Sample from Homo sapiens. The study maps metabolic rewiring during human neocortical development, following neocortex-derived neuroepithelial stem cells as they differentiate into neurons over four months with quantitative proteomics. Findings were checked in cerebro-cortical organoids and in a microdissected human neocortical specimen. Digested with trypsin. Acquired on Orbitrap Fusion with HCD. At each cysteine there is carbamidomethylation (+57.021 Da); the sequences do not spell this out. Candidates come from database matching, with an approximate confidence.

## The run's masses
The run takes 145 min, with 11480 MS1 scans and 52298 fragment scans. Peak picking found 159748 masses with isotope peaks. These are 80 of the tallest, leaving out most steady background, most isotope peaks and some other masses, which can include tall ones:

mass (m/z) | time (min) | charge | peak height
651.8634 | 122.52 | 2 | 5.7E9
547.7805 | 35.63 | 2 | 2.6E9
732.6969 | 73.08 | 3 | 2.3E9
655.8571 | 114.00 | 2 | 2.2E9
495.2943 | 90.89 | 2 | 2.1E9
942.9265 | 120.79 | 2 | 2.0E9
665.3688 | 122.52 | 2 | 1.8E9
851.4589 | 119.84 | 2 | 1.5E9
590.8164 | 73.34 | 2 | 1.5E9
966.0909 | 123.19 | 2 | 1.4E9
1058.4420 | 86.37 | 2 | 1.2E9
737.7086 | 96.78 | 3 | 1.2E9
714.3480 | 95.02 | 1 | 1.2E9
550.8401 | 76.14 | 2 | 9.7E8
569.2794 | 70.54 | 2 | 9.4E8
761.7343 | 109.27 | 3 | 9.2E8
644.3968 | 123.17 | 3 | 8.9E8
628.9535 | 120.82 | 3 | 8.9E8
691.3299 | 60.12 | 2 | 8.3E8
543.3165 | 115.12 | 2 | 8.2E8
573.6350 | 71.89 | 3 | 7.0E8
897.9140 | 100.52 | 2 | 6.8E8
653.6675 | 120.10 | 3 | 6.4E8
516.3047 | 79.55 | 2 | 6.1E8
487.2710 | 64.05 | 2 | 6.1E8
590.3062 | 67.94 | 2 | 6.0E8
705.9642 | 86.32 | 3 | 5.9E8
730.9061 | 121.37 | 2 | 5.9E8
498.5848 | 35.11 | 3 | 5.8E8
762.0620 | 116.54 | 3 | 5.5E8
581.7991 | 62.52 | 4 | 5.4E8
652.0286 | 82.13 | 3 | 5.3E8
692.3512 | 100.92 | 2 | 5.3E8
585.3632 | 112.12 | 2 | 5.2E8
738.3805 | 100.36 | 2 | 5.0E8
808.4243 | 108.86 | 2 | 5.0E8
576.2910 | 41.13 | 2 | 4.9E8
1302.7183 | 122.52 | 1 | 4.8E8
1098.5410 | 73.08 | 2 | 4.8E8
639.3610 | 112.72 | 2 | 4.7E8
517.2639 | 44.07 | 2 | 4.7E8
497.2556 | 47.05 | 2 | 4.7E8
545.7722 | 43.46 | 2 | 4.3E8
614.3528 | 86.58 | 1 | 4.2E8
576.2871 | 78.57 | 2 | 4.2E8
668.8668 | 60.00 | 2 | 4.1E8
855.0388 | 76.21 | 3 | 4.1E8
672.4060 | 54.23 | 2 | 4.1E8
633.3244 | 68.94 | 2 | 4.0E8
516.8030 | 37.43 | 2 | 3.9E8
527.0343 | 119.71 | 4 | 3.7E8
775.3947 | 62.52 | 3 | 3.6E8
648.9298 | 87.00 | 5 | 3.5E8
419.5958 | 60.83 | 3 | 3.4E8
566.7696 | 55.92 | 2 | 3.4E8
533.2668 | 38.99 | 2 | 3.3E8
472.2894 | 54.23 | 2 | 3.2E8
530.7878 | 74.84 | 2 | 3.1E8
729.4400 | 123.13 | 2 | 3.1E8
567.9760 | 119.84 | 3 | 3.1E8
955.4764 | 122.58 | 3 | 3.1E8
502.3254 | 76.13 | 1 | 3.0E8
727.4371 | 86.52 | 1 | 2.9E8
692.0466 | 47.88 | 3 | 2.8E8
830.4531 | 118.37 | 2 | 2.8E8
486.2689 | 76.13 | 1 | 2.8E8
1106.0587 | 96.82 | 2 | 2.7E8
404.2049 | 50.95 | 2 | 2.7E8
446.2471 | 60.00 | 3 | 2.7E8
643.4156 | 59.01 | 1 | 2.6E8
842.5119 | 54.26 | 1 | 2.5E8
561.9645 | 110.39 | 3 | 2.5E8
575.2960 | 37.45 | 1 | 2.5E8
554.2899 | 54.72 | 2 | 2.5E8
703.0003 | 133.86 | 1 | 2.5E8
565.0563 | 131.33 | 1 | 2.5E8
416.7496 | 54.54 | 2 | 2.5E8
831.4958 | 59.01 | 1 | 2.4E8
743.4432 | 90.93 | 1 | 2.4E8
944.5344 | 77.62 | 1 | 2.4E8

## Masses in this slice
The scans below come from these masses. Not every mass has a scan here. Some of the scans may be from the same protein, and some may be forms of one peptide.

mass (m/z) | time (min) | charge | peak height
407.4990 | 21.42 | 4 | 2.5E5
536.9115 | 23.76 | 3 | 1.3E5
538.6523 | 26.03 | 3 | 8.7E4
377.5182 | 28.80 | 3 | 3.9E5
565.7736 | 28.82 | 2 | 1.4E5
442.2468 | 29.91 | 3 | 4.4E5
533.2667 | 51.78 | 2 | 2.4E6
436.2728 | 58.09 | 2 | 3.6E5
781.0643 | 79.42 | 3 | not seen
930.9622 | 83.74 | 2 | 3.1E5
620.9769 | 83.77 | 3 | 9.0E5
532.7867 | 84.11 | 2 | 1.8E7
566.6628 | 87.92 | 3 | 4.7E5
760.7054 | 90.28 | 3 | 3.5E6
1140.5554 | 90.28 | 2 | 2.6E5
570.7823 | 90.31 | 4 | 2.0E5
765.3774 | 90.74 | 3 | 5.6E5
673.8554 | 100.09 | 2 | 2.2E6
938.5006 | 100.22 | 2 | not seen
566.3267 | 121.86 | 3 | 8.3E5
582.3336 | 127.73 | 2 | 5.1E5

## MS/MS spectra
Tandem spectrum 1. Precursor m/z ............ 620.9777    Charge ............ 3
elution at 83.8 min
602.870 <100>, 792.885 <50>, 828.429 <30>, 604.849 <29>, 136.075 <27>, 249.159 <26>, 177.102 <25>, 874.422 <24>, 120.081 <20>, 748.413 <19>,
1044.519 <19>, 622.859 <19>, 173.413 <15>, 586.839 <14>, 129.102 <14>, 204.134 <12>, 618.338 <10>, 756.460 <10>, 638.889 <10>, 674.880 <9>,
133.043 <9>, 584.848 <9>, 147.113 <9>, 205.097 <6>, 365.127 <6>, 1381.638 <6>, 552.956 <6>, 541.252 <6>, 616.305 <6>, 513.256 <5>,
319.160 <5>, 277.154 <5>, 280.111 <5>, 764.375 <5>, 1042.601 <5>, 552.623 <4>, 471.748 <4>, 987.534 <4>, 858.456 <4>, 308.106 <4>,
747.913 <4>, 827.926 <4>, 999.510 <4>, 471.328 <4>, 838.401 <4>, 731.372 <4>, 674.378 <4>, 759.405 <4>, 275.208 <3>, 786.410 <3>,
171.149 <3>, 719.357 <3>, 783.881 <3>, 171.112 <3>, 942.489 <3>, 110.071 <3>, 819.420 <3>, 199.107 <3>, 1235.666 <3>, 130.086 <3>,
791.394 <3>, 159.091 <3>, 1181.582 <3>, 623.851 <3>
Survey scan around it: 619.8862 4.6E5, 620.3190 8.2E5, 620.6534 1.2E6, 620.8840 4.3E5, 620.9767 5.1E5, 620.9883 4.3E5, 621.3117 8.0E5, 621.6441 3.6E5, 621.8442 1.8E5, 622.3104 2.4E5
Best hit: VVAYNEWGPGESSQPIK
P(correct): 0.60
Source protein: Netrin receptor DCC (DCC, P43146), if the peptide is right
Peak assignments: 129.102 (y1-H2O+), 130.086 (y1-NH3+), 136.075 (immonium Y), 147.113 (y1+), 159.091 (immonium W), 171.149 (a2+), 471.748 (y9++), 942.489 (y9+), 999.510 (y10+)

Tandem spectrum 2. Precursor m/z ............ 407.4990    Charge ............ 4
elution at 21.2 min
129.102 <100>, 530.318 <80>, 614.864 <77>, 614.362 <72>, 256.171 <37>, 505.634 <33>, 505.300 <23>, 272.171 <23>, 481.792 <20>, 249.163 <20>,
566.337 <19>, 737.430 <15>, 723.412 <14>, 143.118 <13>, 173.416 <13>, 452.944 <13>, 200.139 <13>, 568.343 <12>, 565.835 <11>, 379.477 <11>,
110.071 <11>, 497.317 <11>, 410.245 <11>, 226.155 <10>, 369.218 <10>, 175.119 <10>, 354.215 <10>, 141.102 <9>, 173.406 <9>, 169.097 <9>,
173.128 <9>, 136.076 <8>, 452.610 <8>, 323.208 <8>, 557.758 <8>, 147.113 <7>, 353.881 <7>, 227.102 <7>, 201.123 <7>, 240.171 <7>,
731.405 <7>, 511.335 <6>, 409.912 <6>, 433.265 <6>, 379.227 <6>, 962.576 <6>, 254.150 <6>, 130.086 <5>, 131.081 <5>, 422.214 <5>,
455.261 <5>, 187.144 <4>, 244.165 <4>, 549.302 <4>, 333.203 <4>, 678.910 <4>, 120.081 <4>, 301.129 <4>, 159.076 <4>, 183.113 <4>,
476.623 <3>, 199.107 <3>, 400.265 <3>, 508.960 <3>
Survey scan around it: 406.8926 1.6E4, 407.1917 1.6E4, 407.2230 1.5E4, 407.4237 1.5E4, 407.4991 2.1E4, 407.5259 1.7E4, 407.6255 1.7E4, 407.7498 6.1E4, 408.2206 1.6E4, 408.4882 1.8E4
Best hit: YVLILNVFPAPPKR
P(correct): 0.90
Source protein: Isoform 7 of Trans-Golgi network integral membrane protein 2 (TGOLN2, O43493-7)
Peak assignments: 120.081 (immonium F), 136.076 (immonium Y), 175.119 (y1+), 249.163 (y4++), 400.265 (y3+), 497.317 (y4+), 962.576 (b8+)

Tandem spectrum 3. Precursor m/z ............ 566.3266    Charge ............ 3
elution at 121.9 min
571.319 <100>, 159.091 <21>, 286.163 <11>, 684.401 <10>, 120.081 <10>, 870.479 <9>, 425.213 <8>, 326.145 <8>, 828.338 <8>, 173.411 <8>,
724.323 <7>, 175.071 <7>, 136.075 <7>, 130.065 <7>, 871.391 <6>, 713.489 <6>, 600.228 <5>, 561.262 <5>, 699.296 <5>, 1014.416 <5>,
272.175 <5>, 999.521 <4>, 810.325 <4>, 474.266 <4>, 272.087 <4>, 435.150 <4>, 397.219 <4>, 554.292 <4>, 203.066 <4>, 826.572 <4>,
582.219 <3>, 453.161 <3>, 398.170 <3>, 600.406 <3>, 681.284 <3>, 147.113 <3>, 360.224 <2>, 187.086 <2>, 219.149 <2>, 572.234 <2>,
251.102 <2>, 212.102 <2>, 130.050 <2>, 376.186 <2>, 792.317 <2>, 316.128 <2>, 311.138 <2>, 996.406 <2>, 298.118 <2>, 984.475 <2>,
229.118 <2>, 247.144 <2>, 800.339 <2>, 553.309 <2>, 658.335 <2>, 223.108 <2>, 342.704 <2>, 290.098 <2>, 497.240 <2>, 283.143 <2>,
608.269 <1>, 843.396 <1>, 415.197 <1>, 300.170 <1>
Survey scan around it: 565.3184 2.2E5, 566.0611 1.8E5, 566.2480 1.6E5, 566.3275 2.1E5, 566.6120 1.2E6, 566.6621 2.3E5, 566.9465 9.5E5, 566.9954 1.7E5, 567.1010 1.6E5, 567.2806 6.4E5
Best hit: RTTSDYFLLQVLLK
P(correct): 0.90
Source protein: SUMO-activating enzyme subunit 1 (SAE1, Q9UBE0)
Peak assignments: 120.081 (immonium F), 136.075 (immonium Y), 147.113 (y1+), 561.262 (b5+), 600.406 (y5+), 713.489 (y6+), 724.323 (b6+), 826.572 (y7+), 843.396 (a7+), 871.391 (b7+), 984.475 (b8+)

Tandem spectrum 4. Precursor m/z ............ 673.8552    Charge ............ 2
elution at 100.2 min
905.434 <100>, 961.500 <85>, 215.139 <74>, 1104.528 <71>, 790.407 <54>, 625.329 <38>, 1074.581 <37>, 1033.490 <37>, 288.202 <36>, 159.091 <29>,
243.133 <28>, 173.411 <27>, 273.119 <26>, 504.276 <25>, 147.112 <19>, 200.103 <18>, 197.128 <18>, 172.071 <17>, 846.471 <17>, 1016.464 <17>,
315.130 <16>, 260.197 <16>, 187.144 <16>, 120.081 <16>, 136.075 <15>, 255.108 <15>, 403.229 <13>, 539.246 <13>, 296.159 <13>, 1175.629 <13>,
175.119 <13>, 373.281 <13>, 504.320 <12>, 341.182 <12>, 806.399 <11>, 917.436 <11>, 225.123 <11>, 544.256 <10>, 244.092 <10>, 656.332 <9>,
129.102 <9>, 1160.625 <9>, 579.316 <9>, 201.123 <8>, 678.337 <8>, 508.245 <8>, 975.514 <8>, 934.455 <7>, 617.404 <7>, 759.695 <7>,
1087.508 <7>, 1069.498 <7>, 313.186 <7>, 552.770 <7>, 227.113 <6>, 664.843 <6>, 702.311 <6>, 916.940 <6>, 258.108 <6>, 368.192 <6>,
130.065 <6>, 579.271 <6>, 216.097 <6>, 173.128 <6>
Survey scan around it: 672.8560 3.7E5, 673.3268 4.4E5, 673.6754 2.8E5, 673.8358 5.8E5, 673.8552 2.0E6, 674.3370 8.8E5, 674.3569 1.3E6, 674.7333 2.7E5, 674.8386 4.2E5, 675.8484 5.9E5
Best hit: GNTLDNDIMLIK
P(correct): 0.99
Source protein: Trypsin (P00761, Sus scrofa), a common contaminant
Peak assignments: 129.102 (y1-H2O+), 147.112 (y1+), 172.071 (b2+), 255.108 (b3-H2O+), 260.197 (y2+), 273.119 (b3+), 368.192 (b4-H2O+), 373.281 (y3+), 504.320 (y4+), 579.316 (y10-H2O++), 617.404 (y5+), 664.843 (precursor-H2O++), 846.471 (y7+), 961.500 (y8+), 1069.498 (b10-H2O+), 1074.581 (y9+), 1087.508 (b10+), 1175.629 (y10+)

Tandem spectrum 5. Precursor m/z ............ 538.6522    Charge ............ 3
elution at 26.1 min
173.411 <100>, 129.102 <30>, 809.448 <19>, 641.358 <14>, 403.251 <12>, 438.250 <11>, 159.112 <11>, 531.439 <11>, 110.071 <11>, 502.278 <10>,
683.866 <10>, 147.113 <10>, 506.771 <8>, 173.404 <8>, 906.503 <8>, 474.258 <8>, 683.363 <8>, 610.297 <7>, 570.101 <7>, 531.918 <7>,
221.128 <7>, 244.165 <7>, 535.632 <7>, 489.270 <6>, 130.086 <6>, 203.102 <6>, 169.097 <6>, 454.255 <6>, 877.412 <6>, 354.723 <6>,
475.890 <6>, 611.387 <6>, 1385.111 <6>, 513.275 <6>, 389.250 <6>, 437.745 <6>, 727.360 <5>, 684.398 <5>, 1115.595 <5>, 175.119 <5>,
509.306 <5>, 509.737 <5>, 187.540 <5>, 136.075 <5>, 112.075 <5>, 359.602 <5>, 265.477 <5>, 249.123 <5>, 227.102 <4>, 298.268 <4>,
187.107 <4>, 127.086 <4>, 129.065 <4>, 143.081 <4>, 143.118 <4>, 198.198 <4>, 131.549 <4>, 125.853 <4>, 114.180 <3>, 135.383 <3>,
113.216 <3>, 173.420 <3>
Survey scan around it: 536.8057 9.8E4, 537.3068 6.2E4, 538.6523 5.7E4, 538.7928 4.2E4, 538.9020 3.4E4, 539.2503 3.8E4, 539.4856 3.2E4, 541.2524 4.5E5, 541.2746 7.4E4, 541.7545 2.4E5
Best hit: SVKKPAPPPAPPQATK
P(correct): 0.90
Source protein: Zinc finger CCCH domain-containing protein 18 (ZC3H18, Q86VM9)
Peak assignments: 129.102 (y1-H2O+), 130.086 (y1-NH3+), 147.113 (y1+), 159.112 (a2+), 169.097 (b2-H2O+), 187.107 (b2+), 354.723 (b7++), 403.251 (b8++), 502.278 (y10++), 611.387 (b6+), 641.358 (y6+), 809.448 (y8+), 906.503 (y9+)

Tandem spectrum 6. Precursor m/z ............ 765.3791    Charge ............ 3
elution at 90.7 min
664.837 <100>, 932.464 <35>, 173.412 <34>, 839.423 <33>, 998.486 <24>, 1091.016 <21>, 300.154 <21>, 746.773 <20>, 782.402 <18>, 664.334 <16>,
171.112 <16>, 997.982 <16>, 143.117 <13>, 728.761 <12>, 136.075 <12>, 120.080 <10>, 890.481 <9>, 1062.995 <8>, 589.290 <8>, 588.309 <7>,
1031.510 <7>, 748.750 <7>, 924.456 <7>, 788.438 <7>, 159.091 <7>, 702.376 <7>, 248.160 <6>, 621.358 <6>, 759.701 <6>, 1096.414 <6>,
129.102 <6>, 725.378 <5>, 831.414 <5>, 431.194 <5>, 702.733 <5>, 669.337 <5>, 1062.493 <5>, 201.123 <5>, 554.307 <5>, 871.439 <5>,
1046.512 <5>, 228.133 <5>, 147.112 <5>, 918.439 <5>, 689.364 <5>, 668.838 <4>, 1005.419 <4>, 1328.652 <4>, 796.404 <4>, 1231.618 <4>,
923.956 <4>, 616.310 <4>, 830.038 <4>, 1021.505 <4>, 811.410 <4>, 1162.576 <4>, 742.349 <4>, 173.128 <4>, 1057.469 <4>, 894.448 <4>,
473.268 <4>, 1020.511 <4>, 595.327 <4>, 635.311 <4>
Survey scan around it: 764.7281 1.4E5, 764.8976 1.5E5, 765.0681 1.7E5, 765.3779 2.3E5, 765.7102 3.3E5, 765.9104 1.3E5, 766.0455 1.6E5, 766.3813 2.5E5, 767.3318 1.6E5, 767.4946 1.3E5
Best hit: LGEMWNNLNDSEK[Methyl]QPYITK
P(correct): 0.75
Next best: LGEMWNNLNDSE[Methyl]KQPYITK (confidence 0.10)
These differ only in where the modification sits.
Source protein: High mobility group protein B3 (HMGB3, O15347)
Peak assignments for the first candidate: 129.102 (y1-H2O+), 136.075 (immonium Y), 143.117 (a2+), 147.112 (y1+), 159.091 (immonium W), 171.112 (b2+), 248.160 (y2+), 300.154 (b3+), 431.194 (b4+), 554.307 (y9++), 621.358 (y5+), 668.838 (y11++), 669.337 (y11++ 13C), 725.378 (y12++), 759.701 (precursor-NH3+++), 782.402 (y13++), 839.423 (y14++), 923.956 (y15-NH3++), 924.456 (y15-NH3++ 13C), 932.464 (y15++), 997.982 (y16++), 998.486 (y16++ 13C), 1062.493 (y17++), 1062.995 (y17++ 13C), 1091.016 (y18++)

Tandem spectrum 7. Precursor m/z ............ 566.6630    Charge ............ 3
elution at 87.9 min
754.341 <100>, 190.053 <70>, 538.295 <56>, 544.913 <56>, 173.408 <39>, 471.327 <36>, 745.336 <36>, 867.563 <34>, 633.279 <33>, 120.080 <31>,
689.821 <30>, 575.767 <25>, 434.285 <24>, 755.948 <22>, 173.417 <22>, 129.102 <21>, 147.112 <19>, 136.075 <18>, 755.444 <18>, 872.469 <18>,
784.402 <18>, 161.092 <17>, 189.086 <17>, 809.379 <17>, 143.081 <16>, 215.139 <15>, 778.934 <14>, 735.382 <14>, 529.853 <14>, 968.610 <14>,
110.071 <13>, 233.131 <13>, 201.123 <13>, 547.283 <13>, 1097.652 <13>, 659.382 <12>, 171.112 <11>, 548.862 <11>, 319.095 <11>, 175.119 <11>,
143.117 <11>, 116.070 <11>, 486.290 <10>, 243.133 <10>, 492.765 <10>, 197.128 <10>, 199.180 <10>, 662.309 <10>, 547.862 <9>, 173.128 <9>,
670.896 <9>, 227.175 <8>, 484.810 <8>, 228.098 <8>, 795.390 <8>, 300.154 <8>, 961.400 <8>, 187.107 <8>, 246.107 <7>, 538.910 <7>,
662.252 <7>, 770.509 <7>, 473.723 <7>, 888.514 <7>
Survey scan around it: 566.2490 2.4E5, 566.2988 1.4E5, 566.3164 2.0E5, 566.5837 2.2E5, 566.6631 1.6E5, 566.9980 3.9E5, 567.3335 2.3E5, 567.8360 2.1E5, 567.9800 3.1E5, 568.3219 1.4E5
Best hit: STGLELETPSLVPVKK
P(correct): 0.99
Source protein: Serine/threonine-protein phosphatase 1 regulatory subunit 10 (PPP1R10, Q96QC0)
Peak assignments: 129.102 (y1-H2O+), 147.112 (y1+), 161.092 (a2+), 189.086 (b2+), 228.098 (b3-H2O+), 246.107 (b3+), 434.285 (y8++), 471.327 (y4+), 484.810 (y9++), 755.444 (y14++), 755.948 (y14++ 13C), 770.509 (y7+), 867.563 (y8+), 968.610 (y9+), 1097.652 (y10+)

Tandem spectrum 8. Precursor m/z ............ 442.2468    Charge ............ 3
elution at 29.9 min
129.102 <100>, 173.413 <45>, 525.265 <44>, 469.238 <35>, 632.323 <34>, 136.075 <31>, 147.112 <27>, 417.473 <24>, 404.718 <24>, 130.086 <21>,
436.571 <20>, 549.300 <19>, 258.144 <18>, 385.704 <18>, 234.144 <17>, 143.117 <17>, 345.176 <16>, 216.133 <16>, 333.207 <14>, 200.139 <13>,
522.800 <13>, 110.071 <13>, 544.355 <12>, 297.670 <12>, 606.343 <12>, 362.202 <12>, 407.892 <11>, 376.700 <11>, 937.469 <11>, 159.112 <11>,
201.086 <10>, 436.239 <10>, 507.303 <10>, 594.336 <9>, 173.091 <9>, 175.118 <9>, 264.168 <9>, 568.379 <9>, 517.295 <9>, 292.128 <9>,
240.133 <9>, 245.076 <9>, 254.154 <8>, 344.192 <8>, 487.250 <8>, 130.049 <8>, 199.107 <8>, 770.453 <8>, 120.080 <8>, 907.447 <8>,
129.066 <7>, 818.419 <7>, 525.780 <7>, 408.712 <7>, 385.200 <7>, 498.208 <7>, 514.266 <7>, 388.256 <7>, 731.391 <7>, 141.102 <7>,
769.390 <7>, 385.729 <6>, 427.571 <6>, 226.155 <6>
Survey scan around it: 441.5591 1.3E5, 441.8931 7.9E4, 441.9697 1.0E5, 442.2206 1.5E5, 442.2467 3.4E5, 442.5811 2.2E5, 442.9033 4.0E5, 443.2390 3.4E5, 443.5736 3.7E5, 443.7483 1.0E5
Best hit: NLK[Methyl]HSVDELQK
P(correct): 0.85
Source protein: Shootin-1 (SHTN1, A0MZ66)
Peak assignments: 110.071 (immonium H), 129.102 (y1-H2O+), 130.086 (y1-NH3+), 147.112 (y1+), 200.139 (a2+), 254.154 (b4++), 258.144 (y2-NH3+), 297.670 (b5++), 388.256 (y3+), 404.718 (b7++), 436.239 (precursor-H2O+++), 436.571 (precursor-NH3+++), 469.238 (b8++), 507.303 (b4+), 517.295 (y4+), 525.780 (b9++), 549.300 (y9++), 594.336 (b5+), 632.323 (y5+), 731.391 (y6+), 818.419 (y7+), 937.469 (b8+)

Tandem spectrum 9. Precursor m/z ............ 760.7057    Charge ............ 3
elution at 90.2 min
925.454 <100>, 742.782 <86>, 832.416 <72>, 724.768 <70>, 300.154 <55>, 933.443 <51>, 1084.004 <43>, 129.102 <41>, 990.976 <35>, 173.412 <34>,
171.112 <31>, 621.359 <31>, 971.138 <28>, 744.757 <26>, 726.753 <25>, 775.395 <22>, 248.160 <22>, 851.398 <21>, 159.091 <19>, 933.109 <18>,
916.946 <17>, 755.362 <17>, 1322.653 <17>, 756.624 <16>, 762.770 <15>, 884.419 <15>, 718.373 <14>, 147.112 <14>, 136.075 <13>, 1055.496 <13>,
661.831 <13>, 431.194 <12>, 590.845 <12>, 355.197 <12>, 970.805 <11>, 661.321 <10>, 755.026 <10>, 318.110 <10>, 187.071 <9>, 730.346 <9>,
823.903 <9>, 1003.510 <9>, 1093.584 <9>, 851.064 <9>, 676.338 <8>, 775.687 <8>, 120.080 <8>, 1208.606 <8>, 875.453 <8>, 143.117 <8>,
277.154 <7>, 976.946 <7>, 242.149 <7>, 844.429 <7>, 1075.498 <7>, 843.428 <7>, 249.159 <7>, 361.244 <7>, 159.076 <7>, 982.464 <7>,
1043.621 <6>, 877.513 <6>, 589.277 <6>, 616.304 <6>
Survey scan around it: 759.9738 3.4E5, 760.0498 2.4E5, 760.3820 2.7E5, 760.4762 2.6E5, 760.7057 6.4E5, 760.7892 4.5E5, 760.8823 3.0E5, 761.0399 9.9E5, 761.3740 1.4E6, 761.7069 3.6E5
Best hit: LGEMWNNLNDSEKQPYITK
P(correct): 0.99
Source protein: High mobility group protein B3 (HMGB3, O15347)
Peak assignments: 129.102 (y1-H2O+), 136.075 (immonium Y), 143.117 (a2+), 147.112 (y1+), 159.076 (internal GE-CO), 159.091 (immonium W), 171.112 (b2+), 187.071 (internal GE), 248.160 (y2+), 249.159 (internal YI-CO), 277.154 (internal YI), 300.154 (b3+), 318.110 (internal GEM), 361.244 (y3+), 431.194 (b4+), 621.359 (y5+), 661.831 (y11++), 718.373 (y12++), 755.026 (precursor-NH3+++), 755.362 (precursor-NH3+++ 13C), 775.395 (y13++), 823.903 (y14-NH3++), 832.416 (y14++), 877.513 (y7+), 916.946 (y15-NH3++), 925.454 (y15++), 982.464 (y16-NH3++), 990.976 (y16++), 1055.496 (y17++), 1075.498 (y18-NH3++), 1084.004 (y18++), 1093.584 (y9+), 1208.606 (y10+), 1322.653 (y11+)

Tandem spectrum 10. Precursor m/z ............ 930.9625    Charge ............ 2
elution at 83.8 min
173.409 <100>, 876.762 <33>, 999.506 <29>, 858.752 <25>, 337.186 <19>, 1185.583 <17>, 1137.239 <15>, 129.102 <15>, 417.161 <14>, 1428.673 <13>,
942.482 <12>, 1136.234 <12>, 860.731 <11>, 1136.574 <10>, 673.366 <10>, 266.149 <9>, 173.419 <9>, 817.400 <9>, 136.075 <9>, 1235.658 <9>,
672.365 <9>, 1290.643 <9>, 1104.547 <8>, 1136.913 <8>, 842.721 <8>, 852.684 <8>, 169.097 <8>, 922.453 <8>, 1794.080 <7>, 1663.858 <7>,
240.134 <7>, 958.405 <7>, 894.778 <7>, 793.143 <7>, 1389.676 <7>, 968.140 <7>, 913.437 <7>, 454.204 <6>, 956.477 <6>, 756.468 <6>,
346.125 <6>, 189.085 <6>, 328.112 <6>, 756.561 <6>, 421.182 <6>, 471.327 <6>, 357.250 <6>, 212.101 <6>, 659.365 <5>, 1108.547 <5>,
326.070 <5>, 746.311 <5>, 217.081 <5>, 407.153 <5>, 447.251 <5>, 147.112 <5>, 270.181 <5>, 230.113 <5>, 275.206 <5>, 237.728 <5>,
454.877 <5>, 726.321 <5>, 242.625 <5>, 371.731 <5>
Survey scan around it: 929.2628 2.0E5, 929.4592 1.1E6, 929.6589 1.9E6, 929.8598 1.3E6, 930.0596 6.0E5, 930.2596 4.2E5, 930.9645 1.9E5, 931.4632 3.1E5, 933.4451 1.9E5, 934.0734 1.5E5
Best hit: VVAYNEWGPGESSQPIK
P(correct): 0.99
Source protein: Netrin receptor DCC (DCC, P43146)
Peak assignments: 129.102 (y1-H2O+), 136.075 (immonium Y), 147.112 (y1+), 270.181 (b3+), 357.250 (y3+), 659.365 (y6+), 922.453 (precursor-NH3++), 942.482 (y9+), 999.506 (y10+), 1185.583 (y11+), 1428.673 (y13+)

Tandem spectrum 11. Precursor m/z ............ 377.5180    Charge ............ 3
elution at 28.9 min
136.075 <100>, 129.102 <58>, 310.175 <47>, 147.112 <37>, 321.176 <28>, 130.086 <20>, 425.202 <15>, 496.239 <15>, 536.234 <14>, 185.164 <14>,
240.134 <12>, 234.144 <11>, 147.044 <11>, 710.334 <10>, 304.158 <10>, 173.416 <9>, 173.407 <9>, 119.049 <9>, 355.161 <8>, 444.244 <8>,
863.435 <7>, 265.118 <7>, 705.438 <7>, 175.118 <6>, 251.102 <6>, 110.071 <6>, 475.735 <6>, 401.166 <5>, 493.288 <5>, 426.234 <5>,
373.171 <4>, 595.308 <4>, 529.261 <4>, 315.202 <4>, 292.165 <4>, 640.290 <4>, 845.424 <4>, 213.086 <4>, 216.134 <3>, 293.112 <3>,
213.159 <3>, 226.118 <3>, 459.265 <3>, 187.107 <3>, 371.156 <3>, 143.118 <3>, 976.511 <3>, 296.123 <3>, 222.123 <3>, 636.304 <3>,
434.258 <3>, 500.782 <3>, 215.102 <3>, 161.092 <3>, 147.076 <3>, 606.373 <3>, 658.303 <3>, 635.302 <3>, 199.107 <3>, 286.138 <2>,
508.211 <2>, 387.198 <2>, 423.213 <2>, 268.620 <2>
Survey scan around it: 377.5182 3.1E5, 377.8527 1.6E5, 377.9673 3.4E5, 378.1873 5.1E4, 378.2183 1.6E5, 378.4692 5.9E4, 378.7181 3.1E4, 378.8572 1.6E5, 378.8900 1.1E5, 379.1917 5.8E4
Best hit: YEKDVADYK
P(correct): 0.99
Source protein: High mobility group protein B3 (HMGB3, O15347)
Peak assignments: 129.102 (y1-H2O+), 130.086 (y1-NH3+), 136.075 (immonium Y), 147.076 (y2-NH3++), 147.112 (y1+), 187.107 (internal DV-CO), 215.102 (internal DV), 265.118 (a2+), 268.620 (b4++), 286.138 (internal DVA), 292.165 (y2-H2O+), 293.112 (b2+), 310.175 (y2+), 355.161 (internal EKD-H2O), 373.171 (internal EKD), 401.166 (internal DVAD), 425.202 (y3+), 496.239 (y4+), 536.234 (b4+), 595.308 (y5+), 635.302 (b5+), 710.334 (y6+)

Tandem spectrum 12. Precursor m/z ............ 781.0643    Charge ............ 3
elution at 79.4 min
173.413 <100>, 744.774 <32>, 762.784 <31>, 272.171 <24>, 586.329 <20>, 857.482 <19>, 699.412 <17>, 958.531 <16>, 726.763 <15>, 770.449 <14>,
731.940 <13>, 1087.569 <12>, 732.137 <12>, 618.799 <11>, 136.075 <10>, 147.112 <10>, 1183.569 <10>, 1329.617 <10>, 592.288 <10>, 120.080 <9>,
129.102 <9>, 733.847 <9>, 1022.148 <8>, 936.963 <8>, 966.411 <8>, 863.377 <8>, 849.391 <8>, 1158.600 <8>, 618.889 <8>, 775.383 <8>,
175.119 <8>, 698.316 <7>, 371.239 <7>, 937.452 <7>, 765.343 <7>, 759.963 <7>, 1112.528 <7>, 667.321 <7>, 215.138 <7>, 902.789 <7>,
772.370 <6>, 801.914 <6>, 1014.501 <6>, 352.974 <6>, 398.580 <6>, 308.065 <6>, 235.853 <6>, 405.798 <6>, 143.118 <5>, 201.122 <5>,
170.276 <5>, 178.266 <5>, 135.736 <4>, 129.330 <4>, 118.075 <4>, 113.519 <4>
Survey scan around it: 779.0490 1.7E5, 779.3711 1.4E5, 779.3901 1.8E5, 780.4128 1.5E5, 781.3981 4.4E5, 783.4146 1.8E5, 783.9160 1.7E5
Best hit: VDRQPSGDSGLAAETSAISQVPR
P(correct): 0.99
Source protein: Isoform 2 of B-cell CLL/lymphoma 7 protein family member A (BCL7A, Q4VC05-2)
Peak assignments: 175.119 (y1+), 272.171 (y2+), 371.239 (y3+), 586.329 (y5+), 592.288 (b12++), 618.799 (b13-H2O++), 699.412 (y6+), 733.847 (b15-H2O++), 770.449 (y7+), 775.383 (precursor-NH3+++), 857.482 (y8+), 958.531 (y9+), 1087.569 (y10+), 1112.528 (b11+), 1158.600 (y11+), 1183.569 (b12+)

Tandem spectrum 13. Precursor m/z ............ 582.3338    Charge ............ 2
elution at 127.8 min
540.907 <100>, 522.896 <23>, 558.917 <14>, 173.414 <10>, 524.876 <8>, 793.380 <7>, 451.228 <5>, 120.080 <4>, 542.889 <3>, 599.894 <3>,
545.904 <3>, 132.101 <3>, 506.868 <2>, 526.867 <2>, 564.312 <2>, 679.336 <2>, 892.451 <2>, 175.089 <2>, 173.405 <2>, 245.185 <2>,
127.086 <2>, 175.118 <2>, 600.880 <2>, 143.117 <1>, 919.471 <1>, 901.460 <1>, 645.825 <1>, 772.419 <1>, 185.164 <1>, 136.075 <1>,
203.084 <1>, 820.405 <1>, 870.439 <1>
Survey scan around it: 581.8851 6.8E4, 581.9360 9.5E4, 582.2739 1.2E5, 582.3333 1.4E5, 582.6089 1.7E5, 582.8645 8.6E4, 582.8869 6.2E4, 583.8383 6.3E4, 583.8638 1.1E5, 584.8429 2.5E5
Best hit: KGGLKDLFER at M+1
P(correct): 0.65
Next best: DKRLFCVLL (confidence 0.05)
Different peptides fit this precursor.
Source protein: Transcriptional enhancer factor TEF-3 (TEAD4, Q15561), if the peptide is right
Peak assignments for the first candidate: 120.080 (immonium F), 175.118 (y1+), 451.228 (y3+), 564.312 (y4+), 679.336 (y5+)

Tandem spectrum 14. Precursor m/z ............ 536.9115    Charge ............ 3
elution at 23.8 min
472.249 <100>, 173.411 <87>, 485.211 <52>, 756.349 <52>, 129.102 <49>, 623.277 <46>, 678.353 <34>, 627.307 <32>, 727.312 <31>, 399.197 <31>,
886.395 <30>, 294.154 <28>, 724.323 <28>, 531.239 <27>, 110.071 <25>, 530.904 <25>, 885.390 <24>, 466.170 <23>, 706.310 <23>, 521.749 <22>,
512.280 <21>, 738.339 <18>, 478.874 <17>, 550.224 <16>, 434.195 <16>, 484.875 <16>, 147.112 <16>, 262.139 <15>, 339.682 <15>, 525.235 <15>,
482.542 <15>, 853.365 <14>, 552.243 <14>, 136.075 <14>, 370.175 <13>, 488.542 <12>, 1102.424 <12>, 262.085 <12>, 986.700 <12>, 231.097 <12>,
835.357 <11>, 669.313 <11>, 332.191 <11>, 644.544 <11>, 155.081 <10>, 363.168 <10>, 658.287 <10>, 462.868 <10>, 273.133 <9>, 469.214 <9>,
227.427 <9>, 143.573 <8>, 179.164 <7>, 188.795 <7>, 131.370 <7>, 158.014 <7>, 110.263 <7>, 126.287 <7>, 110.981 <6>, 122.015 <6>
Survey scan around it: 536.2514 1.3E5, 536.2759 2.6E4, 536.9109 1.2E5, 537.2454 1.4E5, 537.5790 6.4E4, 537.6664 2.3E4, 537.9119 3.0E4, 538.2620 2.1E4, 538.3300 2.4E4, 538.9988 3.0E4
Best hit: GVHEEATEEDIHDK
P(correct): 0.99
Source protein: RNA-binding protein 8A (RBM8A, Q9Y5S9)
Peak assignments: 110.071 (immonium H), 129.102 (a2+), 147.112 (y1+), 231.097 (internal TE), 262.139 (y2+), 294.154 (b3+), 399.197 (y3+), 434.195 (y7-H2O++), 484.875 (y12+++), 485.211 (y8-NH3++), 512.280 (y4+), 530.904 (precursor-H2O+++), 531.239 (precursor-H2O+++ 13C), 552.243 (b5+), 623.277 (b6+), 627.307 (y5+), 658.287 (y11++), 706.310 (b7-H2O+), 724.323 (b7+), 738.339 (y6-H2O+), 756.349 (y6+), 835.357 (b8-H2O+), 853.365 (b8+), 885.390 (y7+)

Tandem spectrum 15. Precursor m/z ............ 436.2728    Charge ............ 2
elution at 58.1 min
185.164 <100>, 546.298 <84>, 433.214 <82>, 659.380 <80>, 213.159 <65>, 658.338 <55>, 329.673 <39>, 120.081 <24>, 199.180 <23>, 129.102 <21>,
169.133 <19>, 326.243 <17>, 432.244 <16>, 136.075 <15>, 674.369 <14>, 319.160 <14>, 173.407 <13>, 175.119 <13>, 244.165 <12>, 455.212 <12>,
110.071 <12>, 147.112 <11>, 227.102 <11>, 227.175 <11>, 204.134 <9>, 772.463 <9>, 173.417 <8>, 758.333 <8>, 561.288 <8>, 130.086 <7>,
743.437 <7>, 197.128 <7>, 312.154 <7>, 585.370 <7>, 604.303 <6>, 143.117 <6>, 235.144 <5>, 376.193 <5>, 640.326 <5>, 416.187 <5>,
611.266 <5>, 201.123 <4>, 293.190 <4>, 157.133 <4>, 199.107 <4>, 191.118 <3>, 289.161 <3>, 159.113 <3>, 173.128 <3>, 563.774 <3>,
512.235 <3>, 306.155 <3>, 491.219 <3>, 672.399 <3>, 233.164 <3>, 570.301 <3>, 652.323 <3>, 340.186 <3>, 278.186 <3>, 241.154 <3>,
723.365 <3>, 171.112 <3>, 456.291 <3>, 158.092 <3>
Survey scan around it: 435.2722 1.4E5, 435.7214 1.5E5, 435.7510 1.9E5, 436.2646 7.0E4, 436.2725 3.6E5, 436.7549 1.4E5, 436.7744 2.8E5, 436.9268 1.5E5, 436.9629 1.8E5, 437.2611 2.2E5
Best hit: VLIIGSGGR
P(correct): 0.99
Source protein: Trifunctional purine biosynthetic protein adenosine-3 (GART, P22102)
Peak assignments: 143.117 (internal IG-CO), 158.092 (y1-NH3+), 171.112 (internal IG), 175.119 (y1+), 185.164 (a2+), 199.180 (internal LI-CO), 213.159 (b2+), 227.175 (internal LI), 289.161 (y3+), 326.243 (b3+), 376.193 (y4+), 416.187 (y5-NH3+), 433.214 (y5+), 546.298 (y6+), 659.380 (y7+), 772.463 (y8+)

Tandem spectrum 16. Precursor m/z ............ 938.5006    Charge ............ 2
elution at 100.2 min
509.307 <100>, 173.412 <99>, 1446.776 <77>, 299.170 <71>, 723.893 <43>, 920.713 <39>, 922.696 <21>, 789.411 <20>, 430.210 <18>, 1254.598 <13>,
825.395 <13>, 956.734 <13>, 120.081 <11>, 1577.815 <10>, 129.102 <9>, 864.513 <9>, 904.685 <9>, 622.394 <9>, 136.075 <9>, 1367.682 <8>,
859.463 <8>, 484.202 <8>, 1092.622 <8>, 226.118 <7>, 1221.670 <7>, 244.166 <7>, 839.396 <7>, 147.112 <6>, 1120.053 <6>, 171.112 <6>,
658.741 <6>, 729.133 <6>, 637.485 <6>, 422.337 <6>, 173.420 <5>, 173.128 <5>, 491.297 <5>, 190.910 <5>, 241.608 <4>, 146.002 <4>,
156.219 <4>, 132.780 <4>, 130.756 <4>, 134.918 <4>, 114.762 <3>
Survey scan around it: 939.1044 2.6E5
Best hit: VAQMPQEEVELLPPAPK
P(correct): 0.99
Source protein: Bromodomain-containing protein 3 (BRD3, Q15059)
Peak assignments: 129.102 (y1-H2O+), 147.112 (y1+), 171.112 (b2+), 226.118 (internal PQ), 244.166 (y2+), 299.170 (b3+), 430.210 (b4+), 484.202 (internal PQEE), 509.307 (y5+), 622.394 (y6+), 723.893 (y13++), 789.411 (y14++), 864.513 (y8+), 1092.622 (y10+), 1221.670 (y11+), 1254.598 (b11+), 1367.682 (b12+), 1446.776 (y13+), 1577.815 (y14+)

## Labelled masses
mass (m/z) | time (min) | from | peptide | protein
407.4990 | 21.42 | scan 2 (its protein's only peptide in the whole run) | YVLILNVFPAPPKR | TGOLN2 (rests on one peptide)
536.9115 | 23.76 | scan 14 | GVHEEATEEDIHDK | RBM8A
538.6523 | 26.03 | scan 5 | SVKKPAPPPAPPQATK | ZC3H18
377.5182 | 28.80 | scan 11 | YEKDVADYK | HMGB3
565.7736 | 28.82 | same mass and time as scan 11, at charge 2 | YEKDVADYK | HMGB3
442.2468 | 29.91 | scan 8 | NLK[Methyl]HSVDELQK | SHTN1
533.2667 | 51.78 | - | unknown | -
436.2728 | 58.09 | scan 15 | VLIIGSGGR | GART
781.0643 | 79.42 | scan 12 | VDRQPSGDSGLAAETSAISQVPR | BCL7A
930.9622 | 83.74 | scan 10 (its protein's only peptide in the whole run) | VVAYNEWGPGESSQPIK | DCC (rests on one peptide)
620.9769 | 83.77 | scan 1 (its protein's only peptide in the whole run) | VVAYNEWGPGESSQPIK (uncertain) | DCC, if the peptide is right (rests on one peptide)
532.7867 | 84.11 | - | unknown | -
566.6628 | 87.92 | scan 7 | STGLELETPSLVPVKK | PPP1R10
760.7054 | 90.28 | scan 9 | LGEMWNNLNDSEKQPYITK | HMGB3
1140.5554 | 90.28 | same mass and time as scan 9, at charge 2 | LGEMWNNLNDSEKQPYITK | HMGB3
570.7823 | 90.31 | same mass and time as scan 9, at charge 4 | LGEMWNNLNDSEKQPYITK | HMGB3
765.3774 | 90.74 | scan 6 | LGEMWNNLNDSEK[Methyl]QPYITK (site uncertain) | HMGB3
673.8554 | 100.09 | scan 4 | GNTLDNDIMLIK | Trypsin (P00761) of Sus scrofa, a contaminant
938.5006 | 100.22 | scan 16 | VAQMPQEEVELLPPAPK | BRD3
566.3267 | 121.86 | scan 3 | RTTSDYFLLQVLLK | SAE1
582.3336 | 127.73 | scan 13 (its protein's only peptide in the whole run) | KGGLKDLFER at M+1 (uncertain) | TEAD4, if the peptide is right (rests on one peptide)

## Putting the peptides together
- Scans 6, 9 and 11: 2 peptides of High mobility group protein B3 (HMGB3, O15347). These scans cover residues 127-145 and 153-161 of its 200 residues.